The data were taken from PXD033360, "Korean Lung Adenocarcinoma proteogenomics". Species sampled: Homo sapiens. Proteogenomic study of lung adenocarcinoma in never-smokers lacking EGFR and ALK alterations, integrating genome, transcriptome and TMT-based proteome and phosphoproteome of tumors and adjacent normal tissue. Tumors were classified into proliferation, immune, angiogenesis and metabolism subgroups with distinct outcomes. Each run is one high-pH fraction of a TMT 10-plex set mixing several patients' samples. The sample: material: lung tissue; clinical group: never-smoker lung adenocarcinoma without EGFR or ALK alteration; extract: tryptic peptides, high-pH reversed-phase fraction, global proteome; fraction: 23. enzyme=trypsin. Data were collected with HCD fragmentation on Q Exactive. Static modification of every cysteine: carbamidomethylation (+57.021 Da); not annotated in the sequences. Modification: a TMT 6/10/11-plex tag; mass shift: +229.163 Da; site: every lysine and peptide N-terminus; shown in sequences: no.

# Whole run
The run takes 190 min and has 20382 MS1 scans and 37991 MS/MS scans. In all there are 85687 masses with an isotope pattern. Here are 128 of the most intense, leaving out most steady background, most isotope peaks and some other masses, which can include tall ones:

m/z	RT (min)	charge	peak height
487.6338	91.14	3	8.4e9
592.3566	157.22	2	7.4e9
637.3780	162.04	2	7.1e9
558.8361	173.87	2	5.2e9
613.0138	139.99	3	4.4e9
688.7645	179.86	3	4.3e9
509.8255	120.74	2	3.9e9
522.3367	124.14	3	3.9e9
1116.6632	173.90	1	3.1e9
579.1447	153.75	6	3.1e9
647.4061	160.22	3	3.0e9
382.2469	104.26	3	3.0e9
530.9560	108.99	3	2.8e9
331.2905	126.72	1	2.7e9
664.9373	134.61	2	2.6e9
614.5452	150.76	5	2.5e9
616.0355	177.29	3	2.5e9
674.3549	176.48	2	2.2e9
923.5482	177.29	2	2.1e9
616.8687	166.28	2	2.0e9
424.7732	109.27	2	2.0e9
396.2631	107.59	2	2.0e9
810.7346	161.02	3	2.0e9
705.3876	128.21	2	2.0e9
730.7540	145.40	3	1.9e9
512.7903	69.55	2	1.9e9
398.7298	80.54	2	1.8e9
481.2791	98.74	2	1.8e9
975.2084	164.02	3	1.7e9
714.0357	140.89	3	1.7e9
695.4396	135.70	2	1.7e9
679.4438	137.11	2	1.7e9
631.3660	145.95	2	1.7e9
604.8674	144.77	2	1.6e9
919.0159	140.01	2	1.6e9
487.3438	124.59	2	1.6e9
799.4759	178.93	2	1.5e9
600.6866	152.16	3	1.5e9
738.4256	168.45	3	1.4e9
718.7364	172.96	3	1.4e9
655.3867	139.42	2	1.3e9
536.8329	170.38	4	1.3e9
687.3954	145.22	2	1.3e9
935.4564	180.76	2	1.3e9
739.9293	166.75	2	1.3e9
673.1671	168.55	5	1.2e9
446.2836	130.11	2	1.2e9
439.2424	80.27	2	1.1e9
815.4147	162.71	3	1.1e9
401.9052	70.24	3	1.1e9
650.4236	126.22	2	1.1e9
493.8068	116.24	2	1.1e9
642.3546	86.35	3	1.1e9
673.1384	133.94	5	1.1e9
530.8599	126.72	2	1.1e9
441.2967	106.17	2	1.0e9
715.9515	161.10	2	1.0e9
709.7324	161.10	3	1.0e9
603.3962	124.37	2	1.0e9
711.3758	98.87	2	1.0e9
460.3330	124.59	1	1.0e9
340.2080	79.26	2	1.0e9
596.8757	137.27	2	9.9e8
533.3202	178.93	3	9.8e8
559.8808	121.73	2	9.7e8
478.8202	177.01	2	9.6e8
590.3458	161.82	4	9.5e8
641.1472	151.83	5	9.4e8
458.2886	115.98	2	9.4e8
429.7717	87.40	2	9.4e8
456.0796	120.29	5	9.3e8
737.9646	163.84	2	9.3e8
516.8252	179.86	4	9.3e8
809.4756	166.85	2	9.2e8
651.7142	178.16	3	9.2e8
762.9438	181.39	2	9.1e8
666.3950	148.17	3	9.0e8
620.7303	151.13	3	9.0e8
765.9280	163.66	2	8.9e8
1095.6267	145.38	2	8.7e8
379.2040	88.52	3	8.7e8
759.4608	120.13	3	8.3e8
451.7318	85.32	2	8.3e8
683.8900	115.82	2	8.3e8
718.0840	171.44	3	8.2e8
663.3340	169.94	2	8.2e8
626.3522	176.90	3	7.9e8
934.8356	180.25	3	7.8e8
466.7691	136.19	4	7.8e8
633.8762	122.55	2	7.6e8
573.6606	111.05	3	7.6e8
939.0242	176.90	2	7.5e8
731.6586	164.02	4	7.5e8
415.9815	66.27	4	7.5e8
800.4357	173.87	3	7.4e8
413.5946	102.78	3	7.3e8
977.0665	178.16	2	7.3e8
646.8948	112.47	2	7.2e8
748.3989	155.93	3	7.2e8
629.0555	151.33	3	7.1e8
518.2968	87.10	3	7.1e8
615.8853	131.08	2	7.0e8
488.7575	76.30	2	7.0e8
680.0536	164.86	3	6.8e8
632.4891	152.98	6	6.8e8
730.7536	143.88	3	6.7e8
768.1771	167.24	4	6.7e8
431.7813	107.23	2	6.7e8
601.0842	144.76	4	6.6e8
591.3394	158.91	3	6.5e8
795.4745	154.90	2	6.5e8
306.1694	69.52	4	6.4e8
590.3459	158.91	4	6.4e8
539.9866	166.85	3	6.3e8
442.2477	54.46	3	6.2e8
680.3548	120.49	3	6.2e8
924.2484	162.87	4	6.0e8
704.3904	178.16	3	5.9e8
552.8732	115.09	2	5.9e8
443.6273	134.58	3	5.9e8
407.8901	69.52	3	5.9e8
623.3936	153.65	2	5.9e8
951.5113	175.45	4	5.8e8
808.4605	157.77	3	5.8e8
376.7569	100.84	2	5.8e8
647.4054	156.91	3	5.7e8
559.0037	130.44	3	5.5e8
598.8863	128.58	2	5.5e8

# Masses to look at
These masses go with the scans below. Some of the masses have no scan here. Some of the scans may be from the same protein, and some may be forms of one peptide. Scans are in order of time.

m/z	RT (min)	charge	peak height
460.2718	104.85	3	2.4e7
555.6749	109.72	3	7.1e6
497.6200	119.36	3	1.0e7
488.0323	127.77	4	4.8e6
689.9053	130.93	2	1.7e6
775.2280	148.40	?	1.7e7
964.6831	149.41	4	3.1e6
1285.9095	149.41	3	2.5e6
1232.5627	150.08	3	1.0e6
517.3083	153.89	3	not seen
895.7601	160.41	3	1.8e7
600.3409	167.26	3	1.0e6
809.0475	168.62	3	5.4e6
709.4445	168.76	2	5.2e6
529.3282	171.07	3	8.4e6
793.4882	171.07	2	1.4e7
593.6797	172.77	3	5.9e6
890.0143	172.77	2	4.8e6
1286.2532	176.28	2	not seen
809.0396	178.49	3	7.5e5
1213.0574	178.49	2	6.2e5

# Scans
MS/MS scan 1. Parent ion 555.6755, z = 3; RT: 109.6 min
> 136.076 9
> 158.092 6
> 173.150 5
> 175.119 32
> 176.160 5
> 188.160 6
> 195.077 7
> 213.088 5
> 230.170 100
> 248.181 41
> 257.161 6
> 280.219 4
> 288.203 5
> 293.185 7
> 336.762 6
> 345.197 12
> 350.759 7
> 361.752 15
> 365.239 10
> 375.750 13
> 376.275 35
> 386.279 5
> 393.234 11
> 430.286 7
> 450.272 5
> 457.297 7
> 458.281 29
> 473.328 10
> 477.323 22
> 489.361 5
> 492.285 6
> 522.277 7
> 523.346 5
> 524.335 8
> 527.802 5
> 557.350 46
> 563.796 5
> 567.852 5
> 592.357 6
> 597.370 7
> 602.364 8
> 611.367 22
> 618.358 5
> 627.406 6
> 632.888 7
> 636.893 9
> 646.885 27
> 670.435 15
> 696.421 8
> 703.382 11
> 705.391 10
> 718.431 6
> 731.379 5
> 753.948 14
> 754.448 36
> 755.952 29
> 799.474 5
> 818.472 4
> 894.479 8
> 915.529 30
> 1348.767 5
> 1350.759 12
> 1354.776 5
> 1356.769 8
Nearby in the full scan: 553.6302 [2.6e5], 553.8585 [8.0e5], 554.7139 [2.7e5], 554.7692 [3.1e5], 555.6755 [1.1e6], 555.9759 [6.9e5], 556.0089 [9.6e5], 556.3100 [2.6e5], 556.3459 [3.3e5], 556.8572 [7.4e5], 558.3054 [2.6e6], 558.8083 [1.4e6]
Peak identities:
* 175.12 = y1
* 618.36 = y6
* 705.39 = y7
* 818.47 = y8
* 915.53 = y9
* 636.89 = y10++
* 393.23 = b1
* 375.75 = b2++
* 524.34 = b5++
* 567.85 = b6++
* 611.37 = b7++
* 646.89 = b8++
* 696.42 = b9++
* 158.09 = y1-NH3
* 257.16 = y2-NH3
* 602.36 = b7-H2O++
* 365.24 = a1
* 136.08 = imm Y
* 230.17 = cleaved tag
First choice: YKPLSSSAVVR [firm]

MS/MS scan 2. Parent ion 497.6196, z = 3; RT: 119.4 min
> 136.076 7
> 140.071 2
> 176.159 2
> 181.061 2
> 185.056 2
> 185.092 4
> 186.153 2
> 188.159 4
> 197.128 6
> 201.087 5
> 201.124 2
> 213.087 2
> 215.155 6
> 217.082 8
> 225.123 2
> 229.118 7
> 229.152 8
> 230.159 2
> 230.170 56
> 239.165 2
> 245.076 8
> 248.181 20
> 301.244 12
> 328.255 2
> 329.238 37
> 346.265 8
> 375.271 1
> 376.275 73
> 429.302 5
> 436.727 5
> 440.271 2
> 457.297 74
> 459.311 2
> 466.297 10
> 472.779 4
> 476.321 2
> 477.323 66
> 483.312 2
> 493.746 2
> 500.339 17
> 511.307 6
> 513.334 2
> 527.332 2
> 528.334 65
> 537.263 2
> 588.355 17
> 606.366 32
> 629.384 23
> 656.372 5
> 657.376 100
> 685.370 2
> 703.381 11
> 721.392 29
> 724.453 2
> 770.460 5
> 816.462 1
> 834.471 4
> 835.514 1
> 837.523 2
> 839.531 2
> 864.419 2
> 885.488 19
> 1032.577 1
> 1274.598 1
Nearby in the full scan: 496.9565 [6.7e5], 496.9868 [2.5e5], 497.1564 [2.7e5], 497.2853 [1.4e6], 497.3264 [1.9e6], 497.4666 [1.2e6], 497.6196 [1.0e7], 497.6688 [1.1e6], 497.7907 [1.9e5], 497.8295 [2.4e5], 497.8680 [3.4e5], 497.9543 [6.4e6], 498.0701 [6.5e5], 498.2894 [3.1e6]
Peak identities:
* 376.28 = y1
* 477.32 = y2
* 239.17 = y2++
* 606.37 = y3
* 721.39 = y4
* 834.47 = y5
* 329.24 = b1
* 457.30 = b2
* 528.33 = b3
* 657.38 = b4
* 770.46 = b5
* 885.49 = b6
* 459.31 = y2-H2O
* 230.16 = y2-H2O++
* 588.36 = y3-H2O
* 703.38 = y4-H2O
* 816.46 = y5-H2O
* 440.27 = b2-NH3
* 511.31 = b3-NH3
* 301.24 = a1
* 429.30 = a2
* 500.34 = a3
* 629.38 = a4
* 201.09 = int. AE
* 201.12 = int. LD-CO
* 217.08 = int. DE-CO
* 229.12 = int. LD
* 245.08 = int. DE
* 230.17 = cleaved tag
First choice: VQAELDETK [firm]

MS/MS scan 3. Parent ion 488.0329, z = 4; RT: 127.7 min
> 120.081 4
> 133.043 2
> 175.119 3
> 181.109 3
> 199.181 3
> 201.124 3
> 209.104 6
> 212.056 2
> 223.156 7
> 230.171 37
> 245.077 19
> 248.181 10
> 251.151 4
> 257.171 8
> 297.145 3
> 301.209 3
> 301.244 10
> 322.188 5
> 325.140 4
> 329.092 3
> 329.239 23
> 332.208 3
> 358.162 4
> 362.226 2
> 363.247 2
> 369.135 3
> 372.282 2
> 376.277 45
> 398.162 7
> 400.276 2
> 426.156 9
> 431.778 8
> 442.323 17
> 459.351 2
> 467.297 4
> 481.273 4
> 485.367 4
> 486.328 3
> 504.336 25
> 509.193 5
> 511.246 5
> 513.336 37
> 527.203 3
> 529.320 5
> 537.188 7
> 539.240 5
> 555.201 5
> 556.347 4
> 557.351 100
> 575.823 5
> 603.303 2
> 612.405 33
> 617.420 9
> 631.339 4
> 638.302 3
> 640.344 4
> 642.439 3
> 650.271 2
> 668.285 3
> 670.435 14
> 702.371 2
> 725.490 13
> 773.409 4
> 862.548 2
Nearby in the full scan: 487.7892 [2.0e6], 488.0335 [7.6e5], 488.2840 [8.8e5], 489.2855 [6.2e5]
Peak identities:
* 376.28 = y1
* 513.34 = y2
* 257.17 = y2++
* 612.41 = y3
* 725.49 = y4
* 363.25 = y4++
* 862.55 = y5
* 431.78 = y5++
* 467.30 = y6++
* 575.82 = y8++
* 640.34 = y9++
* 329.24 = b1
* 442.32 = b2
* 557.35 = b3
* 670.44 = b4
* 631.34 = y9-H2O++
* 301.24 = a1
* 642.44 = a4
* 181.11 = int. AH-CO
* 209.10 = int. AH
* 223.16 = int. HI-CO
* 251.15 = int. HI
* 322.19 = int. AHI
* 358.16 = int. DIE
* 369.14 = int. CAH
* 426.16 = int. GCAH
* 133.04 = imm C(cam)
* 230.17 = cleaved tag
First choice: VIDIEGCAHIVHK [firm]

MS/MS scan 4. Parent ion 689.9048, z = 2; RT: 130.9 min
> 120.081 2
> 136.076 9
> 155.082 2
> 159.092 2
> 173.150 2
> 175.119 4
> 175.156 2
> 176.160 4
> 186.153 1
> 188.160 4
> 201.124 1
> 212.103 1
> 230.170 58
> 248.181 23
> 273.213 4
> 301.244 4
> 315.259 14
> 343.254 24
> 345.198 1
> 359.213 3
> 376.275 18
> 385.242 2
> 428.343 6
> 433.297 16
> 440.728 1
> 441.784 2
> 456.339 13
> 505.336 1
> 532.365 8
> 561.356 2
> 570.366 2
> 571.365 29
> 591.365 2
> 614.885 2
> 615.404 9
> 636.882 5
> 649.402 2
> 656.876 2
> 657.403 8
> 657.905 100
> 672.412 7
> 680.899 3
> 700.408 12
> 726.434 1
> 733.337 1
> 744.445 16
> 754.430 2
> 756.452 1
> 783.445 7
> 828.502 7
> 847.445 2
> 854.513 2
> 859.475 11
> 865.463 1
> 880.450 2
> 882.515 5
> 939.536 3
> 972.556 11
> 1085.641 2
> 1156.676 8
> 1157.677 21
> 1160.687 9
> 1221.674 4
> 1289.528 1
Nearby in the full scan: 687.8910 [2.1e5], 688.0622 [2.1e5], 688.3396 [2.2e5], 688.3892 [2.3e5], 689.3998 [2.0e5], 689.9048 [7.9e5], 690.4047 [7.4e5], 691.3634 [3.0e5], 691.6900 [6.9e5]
Peak identities:
* 376.28 = y1
* 433.30 = y2
* 532.37 = y3
* 343.25 = b1
* 456.34 = b2
* 571.37 = b3
* 700.41 = b4
* 847.45 = b5
* 615.40 = y4-CH4SO
* 744.45 = y5-CH4SO
* 859.48 = y6-CH4SO
* 972.56 = y7-CH4SO
* 783.45 = b5-CH4SO
* 882.52 = b6-CH4SO
* 939.54 = b7-CH4SO
* 315.26 = a1
* 428.34 = a2
* 672.41 = a4
* 657.91 = precursor-CH4SO++
* 680.90 = precursor-H2O++
* 230.17 = cleaved tag
First choice: LIDEM(ox)VGK [firm]

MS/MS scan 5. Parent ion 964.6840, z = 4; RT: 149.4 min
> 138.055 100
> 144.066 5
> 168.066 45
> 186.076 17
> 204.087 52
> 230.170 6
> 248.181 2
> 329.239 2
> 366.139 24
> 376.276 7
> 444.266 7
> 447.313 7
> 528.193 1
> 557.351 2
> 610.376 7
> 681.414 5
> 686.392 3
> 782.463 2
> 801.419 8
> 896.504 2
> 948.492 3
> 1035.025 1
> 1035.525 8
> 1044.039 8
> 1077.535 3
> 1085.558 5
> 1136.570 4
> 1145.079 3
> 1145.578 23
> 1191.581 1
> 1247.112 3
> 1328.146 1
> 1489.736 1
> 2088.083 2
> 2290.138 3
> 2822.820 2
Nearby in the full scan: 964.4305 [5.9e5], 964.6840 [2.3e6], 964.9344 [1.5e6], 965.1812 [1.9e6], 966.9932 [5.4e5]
Peak identities:
* 376.28 = y1
* 447.31 = y2
* 610.38 = y3
* 681.41 = y4
* 782.46 = y5
* 896.50 = y6
* 329.24 = b1
* 444.27 = b2
* 557.35 = b3
* 686.39 = b4
* 801.42 = b5
* 948.49 = b6
* 1077.54 = b7
* 1191.58 = b8
* 138.06 = oxonium HexNAc fragment
* 144.07 = oxonium HexNAc fragment
* 168.07 = oxonium HexNAc-2H2O
* 186.08 = oxonium HexNAc-H2O
* 204.09 = oxonium HexNAc
* 366.14 = oxonium HexHexNAc
* 528.19 = oxonium Hex2HexNAc
* 1044.04 = Y0++
* 1145.58 = Y1++
* 1247.11 = Y2++
* 1328.15 = Y3++
* 2290.14 = Y1
* 230.17 = cleaved tag
First choice: VDLEDFENNTAYAK plus an N-glycan near 1769 Da; its composition is open [good]

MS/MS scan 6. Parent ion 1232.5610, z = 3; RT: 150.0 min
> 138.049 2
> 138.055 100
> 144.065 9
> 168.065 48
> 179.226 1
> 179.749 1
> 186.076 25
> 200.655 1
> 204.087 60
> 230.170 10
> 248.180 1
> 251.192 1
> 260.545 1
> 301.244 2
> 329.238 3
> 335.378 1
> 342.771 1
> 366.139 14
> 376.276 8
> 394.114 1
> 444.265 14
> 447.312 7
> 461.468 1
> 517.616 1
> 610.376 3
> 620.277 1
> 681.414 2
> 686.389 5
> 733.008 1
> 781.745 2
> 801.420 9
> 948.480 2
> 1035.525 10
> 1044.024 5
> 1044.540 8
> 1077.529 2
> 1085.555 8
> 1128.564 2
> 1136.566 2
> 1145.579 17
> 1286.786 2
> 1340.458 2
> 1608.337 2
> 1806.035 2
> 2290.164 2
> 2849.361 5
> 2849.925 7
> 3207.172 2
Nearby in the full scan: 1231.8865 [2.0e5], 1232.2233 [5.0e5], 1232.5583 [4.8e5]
Peak identities: none
First choice: not identified

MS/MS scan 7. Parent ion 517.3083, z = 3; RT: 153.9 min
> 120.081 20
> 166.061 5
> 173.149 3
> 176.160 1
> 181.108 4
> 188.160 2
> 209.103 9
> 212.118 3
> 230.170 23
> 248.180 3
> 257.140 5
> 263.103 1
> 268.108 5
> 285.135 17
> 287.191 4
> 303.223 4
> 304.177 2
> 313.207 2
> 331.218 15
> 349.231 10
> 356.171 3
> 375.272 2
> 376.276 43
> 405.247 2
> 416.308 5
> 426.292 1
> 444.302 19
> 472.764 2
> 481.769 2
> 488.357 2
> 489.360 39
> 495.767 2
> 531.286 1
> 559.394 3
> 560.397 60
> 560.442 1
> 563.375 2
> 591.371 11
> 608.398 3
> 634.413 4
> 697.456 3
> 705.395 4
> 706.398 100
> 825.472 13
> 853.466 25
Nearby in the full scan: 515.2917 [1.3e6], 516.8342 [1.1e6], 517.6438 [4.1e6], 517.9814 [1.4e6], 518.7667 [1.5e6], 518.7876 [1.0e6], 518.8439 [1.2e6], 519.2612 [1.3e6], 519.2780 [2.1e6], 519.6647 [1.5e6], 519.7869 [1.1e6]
Peak identities:
* 376.28 = y1
* 489.36 = y2
* 560.40 = y3
* 697.46 = y4
* 349.23 = y4++
* 331.22 = b1
* 444.30 = b2
* 591.37 = b3
* 706.40 = b4
* 853.47 = b5
* 495.77 = b6++
* 531.29 = b7++
* 426.29 = b2-H2O
* 303.22 = a1
* 416.31 = a2
* 563.38 = a3
* 825.47 = a5
* 181.11 = int. HA-CO
* 209.10 = int. HA
* 257.14 = int. FH-CO
* 263.10 = int. FD
* 285.14 = int. FH
* 356.17 = int. FHA
* 120.08 = imm F
* 230.17 = cleaved tag
First choice: TIFDFHAIK [firm]

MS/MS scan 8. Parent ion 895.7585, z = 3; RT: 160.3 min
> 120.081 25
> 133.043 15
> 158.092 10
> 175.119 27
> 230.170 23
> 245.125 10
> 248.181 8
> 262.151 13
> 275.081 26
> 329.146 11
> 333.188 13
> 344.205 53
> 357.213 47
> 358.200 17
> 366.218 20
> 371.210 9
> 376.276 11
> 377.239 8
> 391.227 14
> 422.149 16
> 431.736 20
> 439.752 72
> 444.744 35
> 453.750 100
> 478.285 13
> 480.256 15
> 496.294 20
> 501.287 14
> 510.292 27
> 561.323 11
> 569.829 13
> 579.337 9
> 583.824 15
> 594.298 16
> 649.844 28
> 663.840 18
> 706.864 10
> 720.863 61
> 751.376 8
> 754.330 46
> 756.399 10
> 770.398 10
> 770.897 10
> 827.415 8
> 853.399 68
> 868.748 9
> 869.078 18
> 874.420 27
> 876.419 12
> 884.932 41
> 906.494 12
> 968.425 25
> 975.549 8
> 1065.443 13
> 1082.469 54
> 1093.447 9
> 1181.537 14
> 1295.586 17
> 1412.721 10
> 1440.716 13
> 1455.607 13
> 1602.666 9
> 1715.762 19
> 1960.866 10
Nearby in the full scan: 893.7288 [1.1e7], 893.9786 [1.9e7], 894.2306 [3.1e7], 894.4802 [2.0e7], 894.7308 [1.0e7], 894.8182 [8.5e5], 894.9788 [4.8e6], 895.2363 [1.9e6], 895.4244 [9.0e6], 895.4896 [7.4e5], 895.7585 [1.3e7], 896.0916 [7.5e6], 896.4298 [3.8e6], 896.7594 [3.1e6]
Peak identities:
* 175.12 = y1
* 262.15 = y2
* 333.19 = y3
* 480.26 = y4
* 594.30 = y5
* 754.33 = y6
* 853.40 = y7
* 968.43 = y8
* 1082.47 = y9
* 1181.54 = y10
* 1295.59 = y11
* 1455.61 = y12
* 1602.67 = y13
* 1715.76 = y14
* 377.24 = b1
* 478.29 = b2
* 579.34 = b3
* 158.09 = y1-NH3
* 245.13 = y2-NH3
* 1065.44 = y9-NH3
* 561.32 = b3-H2O
* 906.49 = b6-CH4SO
* 1440.72 = b10-CH4SO
* 874.42 = precursor-CH4SO+++
* 329.15 = int. VND
* 422.15 = int. FCN
* 120.08 = imm F
* 133.04 = imm C(cam)
* 230.17 = cleaved tag
First choice: FTTM(ox)PFLFCNVNDVCNFASR [good]

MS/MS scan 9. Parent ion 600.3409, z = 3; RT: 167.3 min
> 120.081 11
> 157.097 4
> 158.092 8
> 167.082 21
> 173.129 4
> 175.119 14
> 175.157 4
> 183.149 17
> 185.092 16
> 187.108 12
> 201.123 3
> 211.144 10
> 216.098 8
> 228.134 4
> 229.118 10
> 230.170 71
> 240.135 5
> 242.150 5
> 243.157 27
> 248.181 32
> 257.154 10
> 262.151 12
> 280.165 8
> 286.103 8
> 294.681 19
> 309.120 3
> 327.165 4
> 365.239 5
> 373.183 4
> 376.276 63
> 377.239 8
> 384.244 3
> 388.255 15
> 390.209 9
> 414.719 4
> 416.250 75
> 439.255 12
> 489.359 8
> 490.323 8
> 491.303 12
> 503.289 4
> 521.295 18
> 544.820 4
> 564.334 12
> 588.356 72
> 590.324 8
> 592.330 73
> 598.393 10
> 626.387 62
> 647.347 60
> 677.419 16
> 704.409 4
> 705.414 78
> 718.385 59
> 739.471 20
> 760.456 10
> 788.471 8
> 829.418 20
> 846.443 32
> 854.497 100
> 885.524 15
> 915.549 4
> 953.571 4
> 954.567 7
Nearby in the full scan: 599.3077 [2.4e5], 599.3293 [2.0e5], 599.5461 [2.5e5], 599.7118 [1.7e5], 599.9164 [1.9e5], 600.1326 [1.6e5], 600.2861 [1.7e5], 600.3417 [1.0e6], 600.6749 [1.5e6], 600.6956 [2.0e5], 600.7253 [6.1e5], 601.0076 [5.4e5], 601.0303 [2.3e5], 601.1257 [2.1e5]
Peak identities:
* 175.12 = y1
* 262.15 = y2
* 390.21 = y3
* 503.29 = y4
* 590.32 = y5
* 647.35 = y6
* 718.39 = y7
* 846.44 = y8
* 416.25 = b1
* 626.39 = b3
* 739.47 = b4
* 854.50 = b5
* 953.57 = b6
* 158.09 = y1-NH3
* 373.18 = y3-NH3
* 829.42 = y8-NH3
* 414.72 = y8-H2O++
* 388.26 = a1
* 598.39 = a3
* 173.13 = int. SL-CO
* 183.15 = int. PL-CO
* 201.12 = int. SL
* 211.14 = int. PL
* 216.10 = int. QS
* 228.13 = int. VQ
* 229.12 = int. LD
* 242.15 = int. LQ
* 439.26 = int. PLLD
* 230.17 = cleaved tag
First choice: WPLLDVQAGSLQSR [firm]

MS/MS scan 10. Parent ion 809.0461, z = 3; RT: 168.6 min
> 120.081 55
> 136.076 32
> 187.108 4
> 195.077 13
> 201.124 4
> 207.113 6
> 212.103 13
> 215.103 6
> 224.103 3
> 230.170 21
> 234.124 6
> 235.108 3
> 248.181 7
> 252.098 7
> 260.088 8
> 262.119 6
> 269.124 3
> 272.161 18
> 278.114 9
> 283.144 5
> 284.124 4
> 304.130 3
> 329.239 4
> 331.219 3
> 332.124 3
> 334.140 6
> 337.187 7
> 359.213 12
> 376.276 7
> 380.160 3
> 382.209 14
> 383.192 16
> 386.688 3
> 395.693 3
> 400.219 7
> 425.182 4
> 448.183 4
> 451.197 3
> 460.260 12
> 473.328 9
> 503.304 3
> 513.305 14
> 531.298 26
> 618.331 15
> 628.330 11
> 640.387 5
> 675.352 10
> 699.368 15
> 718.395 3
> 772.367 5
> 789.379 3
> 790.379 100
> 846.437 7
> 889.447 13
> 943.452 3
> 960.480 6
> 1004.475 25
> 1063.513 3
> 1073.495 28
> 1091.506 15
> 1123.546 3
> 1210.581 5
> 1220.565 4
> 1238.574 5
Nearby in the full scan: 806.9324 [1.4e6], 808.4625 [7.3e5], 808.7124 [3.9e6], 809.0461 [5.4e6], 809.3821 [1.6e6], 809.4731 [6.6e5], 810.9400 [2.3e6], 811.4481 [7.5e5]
Peak identities:
* 359.21 = b1
* 460.26 = b2
* 531.30 = b3
* 618.33 = b4
* 675.35 = b5
* 790.38 = b6
* 889.45 = b7
* 1004.48 = b8
* 1091.51 = b9
* 1238.57 = b10
* 272.16 = y3-CH4SO
* 400.22 = y4-CH4SO
* 513.31 = y5-CH4SO
* 628.33 = y6-CH4SO
* 699.37 = y7-CH4SO
* 846.44 = y8-CH4SO
* 960.48 = y9-CH4SO
* 1123.55 = y10-CH4SO
* 772.37 = b6-H2O
* 1073.50 = b9-H2O
* 1220.57 = b10-H2O
* 331.22 = a1
* 503.30 = a3
* 1063.51 = a9
* 1210.58 = a10
* 187.11 = int. DV-CO
* 207.11 = int. SF-CO
* 215.10 = int. DV
* 234.12 = int. NF-CO
* 235.11 = int. SF
* 260.09 = int. SGD
* 262.12 = int. NF
* 278.11 = int. YN
* 334.14 = int. FAD
* 425.18 = int. FYN
* 448.18 = int. NFAD
* 120.08 = imm F
* 136.08 = imm Y
* 230.17 = cleaved tag
First choice: ETASGDVDSFYNFADIQM(ox)GI [good]

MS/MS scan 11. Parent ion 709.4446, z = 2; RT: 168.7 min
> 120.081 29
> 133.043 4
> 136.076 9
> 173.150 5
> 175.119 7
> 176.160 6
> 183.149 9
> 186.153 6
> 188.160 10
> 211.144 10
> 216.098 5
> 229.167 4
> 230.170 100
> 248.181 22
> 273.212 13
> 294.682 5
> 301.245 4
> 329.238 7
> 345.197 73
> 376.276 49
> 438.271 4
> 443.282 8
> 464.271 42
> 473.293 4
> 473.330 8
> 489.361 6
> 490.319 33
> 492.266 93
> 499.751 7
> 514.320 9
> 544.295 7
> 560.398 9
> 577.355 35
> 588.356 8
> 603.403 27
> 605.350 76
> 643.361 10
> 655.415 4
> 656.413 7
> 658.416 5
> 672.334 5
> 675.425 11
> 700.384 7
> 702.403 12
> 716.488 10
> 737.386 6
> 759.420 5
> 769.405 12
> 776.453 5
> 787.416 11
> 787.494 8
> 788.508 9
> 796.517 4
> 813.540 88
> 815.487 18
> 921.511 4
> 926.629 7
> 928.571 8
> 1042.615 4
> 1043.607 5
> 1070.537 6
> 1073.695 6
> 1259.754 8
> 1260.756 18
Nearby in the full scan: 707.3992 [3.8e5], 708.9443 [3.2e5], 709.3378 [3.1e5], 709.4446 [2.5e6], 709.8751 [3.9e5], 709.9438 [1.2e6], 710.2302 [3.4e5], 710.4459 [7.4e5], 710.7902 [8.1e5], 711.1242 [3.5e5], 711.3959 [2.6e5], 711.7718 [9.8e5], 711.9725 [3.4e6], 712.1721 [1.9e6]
Peak identities:
* 376.28 = y1
* 490.32 = y2
* 603.40 = y3
* 716.49 = y4
* 813.54 = y5
* 926.63 = y6
* 1073.70 = y7
* 345.20 = b1
* 492.27 = b2
* 605.35 = b3
* 702.40 = b4
* 815.49 = b5
* 928.57 = b6
* 1042.62 = b7
* 473.29 = y2-NH3
* 796.52 = y5-NH3
* 464.27 = a2
* 577.36 = a3
* 787.49 = a5
* 183.15 = int. LP-CO
* 211.14 = int. LP
* 438.27 = int. PLLN
* 120.08 = imm F
* 230.17 = cleaved tag
First choice: DFLPLLNK [firm]

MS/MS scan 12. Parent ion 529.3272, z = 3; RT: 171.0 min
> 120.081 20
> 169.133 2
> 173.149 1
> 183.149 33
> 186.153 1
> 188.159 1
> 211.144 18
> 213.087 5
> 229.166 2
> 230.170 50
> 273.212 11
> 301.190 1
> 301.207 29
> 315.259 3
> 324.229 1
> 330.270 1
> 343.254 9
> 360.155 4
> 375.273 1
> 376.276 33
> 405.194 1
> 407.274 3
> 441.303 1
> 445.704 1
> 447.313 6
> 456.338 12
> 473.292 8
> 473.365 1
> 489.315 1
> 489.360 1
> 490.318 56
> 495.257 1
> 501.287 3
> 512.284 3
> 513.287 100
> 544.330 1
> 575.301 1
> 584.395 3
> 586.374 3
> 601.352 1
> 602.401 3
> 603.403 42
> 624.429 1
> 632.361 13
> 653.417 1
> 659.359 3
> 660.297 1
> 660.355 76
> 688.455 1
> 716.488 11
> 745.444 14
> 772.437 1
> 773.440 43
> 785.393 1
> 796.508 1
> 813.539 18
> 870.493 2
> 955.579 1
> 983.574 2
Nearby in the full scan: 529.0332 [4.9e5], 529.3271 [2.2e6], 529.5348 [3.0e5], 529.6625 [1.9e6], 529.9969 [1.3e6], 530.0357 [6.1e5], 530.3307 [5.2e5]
Compared with scan 11, the neutral mass is about 168.09 Da heavier. The peaks in common include scan 11's y1, y2, y3, y4 and y5. Moved by the same mass: that scan's b1 to 513.29 (b3 here), b2 to 660.36 (b4 here), b3 to 773.44 (b5 here), b4 to 870.49 (b6 here), b5 to 983.57 (b7 here).
Peak identities:
* 376.28 = y1
* 490.32 = y2
* 603.40 = y3
* 716.49 = y4
* 813.54 = y5
* 407.27 = y5++
* 301.21 = b1
* 513.29 = b3
* 660.36 = b4
* 773.44 = b5
* 870.49 = b6
* 983.57 = b7
* 473.29 = y2-NH3
* 586.37 = y3-NH3
* 796.51 = y5-NH3
* 273.21 = a1
* 632.36 = a4
* 745.44 = a5
* 955.58 = a7
* 183.15 = int. LP-CO
* 211.14 = int. LP
* 213.09 = int. PD
* 324.23 = int. LPL
* 360.16 = int. PDF
* 120.08 = imm F
* 230.17 = cleaved tag
First choice: APDFLPLLNK [firm]

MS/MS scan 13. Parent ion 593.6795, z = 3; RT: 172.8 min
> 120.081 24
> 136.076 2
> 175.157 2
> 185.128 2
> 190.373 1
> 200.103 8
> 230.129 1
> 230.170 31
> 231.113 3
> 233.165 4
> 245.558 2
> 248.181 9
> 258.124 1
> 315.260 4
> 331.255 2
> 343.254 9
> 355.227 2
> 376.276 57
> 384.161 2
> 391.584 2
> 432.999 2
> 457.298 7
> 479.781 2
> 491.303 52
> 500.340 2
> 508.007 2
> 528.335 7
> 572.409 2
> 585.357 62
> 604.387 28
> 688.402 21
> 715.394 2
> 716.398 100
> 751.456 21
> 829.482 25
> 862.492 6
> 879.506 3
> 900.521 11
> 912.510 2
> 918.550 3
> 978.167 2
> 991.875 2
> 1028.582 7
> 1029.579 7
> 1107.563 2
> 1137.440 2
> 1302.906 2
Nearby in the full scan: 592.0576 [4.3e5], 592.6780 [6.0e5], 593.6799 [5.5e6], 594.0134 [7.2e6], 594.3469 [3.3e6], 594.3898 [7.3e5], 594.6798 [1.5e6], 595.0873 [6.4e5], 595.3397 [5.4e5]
Peak identities:
* 376.28 = y1
* 491.30 = y2
* 604.39 = y3
* 751.46 = y4
* 343.25 = b1
* 457.30 = b2
* 528.34 = b3
* 585.36 = b4
* 716.40 = b5
* 829.48 = b6
* 900.52 = b7
* 1028.58 = b8
* 862.49 = y5-NH3
* 315.26 = a1
* 500.34 = a3
* 688.40 = a5
* 185.13 = int. LA
* 200.10 = int. AQ
* 120.08 = imm F
* 230.17 = cleaved tag
* 1029.58 = b8 M+1
First choice: INAGMLAQFIDK [firm]

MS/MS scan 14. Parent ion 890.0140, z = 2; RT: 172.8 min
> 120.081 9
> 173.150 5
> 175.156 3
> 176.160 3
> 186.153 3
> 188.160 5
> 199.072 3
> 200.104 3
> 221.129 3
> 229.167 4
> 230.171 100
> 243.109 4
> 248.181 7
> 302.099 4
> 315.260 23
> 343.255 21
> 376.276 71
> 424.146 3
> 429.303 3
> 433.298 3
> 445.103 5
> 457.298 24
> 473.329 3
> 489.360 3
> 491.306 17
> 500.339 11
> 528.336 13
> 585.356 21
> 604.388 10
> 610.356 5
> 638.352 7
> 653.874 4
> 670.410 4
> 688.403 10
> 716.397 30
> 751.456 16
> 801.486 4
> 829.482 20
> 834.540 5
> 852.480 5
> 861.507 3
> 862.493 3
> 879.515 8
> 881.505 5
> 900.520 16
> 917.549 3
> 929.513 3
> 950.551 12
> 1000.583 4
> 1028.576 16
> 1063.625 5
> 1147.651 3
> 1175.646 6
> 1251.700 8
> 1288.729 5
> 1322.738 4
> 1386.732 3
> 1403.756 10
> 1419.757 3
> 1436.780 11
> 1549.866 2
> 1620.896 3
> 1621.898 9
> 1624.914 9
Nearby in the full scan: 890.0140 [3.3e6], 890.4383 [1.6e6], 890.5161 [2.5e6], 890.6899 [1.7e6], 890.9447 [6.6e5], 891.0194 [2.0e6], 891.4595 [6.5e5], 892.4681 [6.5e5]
Same neutral mass as scan 13, at another charge and at about the same time. The peaks in common include scan 13's b5, b6, b7, b8, y1, y2, y3 and y4.
Peak identities:
* 376.28 = y1
* 491.31 = y2
* 604.39 = y3
* 751.46 = y4
* 879.52 = y5
* 950.55 = y6
* 1251.70 = y9
* 1322.74 = y10
* 1436.78 = y11
* 343.26 = b1
* 457.30 = b2
* 528.34 = b3
* 585.36 = b4
* 716.40 = b5
* 829.48 = b6
* 900.52 = b7
* 1028.58 = b8
* 1175.65 = b9
* 1288.73 = b10
* 1403.76 = b11
* 861.51 = y5-H2O
* 862.49 = y5-NH3
* 1419.76 = y11-NH3
* 1386.73 = b11-NH3
* 315.26 = a1
* 429.30 = a2
* 500.34 = a3
* 688.40 = a5
* 801.49 = a6
* 1000.58 = a8
* 1147.65 = a9
* 881.51 = precursor-NH3++
* 200.10 = int. AQ
* 243.11 = int. NAG
* 120.08 = imm F
* 230.17 = cleaved tag
First choice: INAGMLAQFIDK [firm]

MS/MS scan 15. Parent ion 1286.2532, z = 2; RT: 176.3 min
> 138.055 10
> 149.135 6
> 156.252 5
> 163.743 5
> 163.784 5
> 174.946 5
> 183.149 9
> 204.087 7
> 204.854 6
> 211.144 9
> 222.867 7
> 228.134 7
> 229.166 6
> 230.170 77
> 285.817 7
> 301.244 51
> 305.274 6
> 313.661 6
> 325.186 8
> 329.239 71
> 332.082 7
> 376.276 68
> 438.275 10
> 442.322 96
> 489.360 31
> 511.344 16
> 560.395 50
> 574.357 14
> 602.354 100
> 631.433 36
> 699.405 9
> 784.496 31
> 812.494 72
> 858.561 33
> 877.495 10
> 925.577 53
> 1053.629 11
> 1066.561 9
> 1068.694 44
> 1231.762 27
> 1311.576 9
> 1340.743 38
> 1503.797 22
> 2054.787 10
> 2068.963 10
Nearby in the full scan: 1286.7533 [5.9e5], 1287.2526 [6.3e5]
Peak identities:
* 376.28 = y1
* 489.36 = y2
* 560.40 = y3
* 631.43 = y4
* 858.56 = y6
* 1068.69 = y8
* 1231.76 = y9
* 329.24 = b1
* 442.32 = b2
* 602.35 = b3
* 699.41 = b4
* 812.49 = b5
* 925.58 = b6
* 1053.63 = b7
* 1340.74 = b10
* 1503.80 = b11
* 301.24 = a1
* 574.36 = a3
* 784.50 = a5
* 183.15 = int. PI-CO
* 211.14 = int. PI
* 228.13 = int. IN
* 325.19 = int. PIN
* 230.17 = cleaved tag
First choice: VLCPIIQTADYPINLAAIK [firm]

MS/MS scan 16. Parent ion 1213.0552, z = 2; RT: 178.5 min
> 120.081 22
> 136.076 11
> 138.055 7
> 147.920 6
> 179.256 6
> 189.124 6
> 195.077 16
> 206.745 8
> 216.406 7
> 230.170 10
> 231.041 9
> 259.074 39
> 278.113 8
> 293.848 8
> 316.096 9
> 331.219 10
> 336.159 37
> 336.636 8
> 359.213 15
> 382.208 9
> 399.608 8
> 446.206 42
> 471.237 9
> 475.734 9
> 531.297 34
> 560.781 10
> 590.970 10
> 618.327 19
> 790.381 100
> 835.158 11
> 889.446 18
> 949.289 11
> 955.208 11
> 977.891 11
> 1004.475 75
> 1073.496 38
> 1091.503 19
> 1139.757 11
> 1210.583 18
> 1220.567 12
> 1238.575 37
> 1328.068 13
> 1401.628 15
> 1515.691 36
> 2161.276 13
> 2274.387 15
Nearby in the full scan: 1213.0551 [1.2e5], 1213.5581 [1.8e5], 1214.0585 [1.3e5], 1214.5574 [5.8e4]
The same neutral mass as scan 10, at another charge, but 10 min later. The peaks in common include scan 10's b1, b3, b4, b6, b7, b8, b9 and b10.
Peak identities:
* 189.12 = y2
* 336.16 = y3
* 359.21 = b1
* 531.30 = b3
* 618.33 = b4
* 790.38 = b6
* 889.45 = b7
* 1004.48 = b8
* 1091.50 = b9
* 1238.58 = b10
* 1401.63 = b11
* 1515.69 = b12
* 446.21 = y4-H2O
* 1073.50 = b9-H2O
* 1220.57 = b10-H2O
* 331.22 = a1
* 1210.58 = a10
* 278.11 = int. YN
* 120.08 = imm F
* 136.08 = imm Y
* 230.17 = cleaved tag
First choice: ETASGDVDSFYNFADIQM(ox)GI [firm]

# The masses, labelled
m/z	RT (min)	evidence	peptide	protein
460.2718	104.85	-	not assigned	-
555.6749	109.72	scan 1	YKPLSSSAVVR	LRATD2
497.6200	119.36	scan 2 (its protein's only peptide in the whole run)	VQAELDETK	YKT6 (rests on one peptide)
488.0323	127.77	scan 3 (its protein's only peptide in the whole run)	VIDIEGCAHIVHK	CTH (rests on one peptide)
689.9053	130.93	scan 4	LIDEM(ox)VGK	RP2
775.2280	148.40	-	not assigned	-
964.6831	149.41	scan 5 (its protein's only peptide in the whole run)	VDLEDFENNTAYAK with an N-glycan of about 1769 Da, composition not settled	MFAP4 (rests on one peptide)
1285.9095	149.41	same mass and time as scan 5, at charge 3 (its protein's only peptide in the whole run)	VDLEDFENNTAYAK, glycosylated (about 1769 Da of glycan, composition uncertain)	MFAP4 (rests on one peptide)
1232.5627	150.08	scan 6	not assigned	-
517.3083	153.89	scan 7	TIFDFHAIK	PGM5
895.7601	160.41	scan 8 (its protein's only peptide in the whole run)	FTTM(ox)PFLFCNVNDVCNFASR	COL4A3 (rests on one peptide)
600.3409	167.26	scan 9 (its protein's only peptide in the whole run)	WPLLDVQAGSLQSR	TCF7L2 (rests on one peptide)
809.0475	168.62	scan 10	ETASGDVDSFYNFADIQM(ox)GI	RP2
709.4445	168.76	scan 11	DFLPLLNK	RP2
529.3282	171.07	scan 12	APDFLPLLNK	RP2
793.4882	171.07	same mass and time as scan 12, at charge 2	APDFLPLLNK	RP2
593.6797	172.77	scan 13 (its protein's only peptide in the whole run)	INAGMLAQFIDK	RPA3 (rests on one peptide)
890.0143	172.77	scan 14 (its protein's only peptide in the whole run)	INAGMLAQFIDK	RPA3 (rests on one peptide)
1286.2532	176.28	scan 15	VLCPIIQTADYPINLAAIK	CLASP1 (or a close relative)
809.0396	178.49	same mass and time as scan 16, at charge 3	ETASGDVDSFYNFADIQM(ox)GI	RP2
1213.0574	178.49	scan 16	ETASGDVDSFYNFADIQM(ox)GI	RP2

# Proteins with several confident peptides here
- Scans 4, 10, 11, 12 and 16: 4 peptides of Protein XRP2 (RP2, O75695). These scans cover residues 253-260, 285-294 and 331-350 of its 350 residues.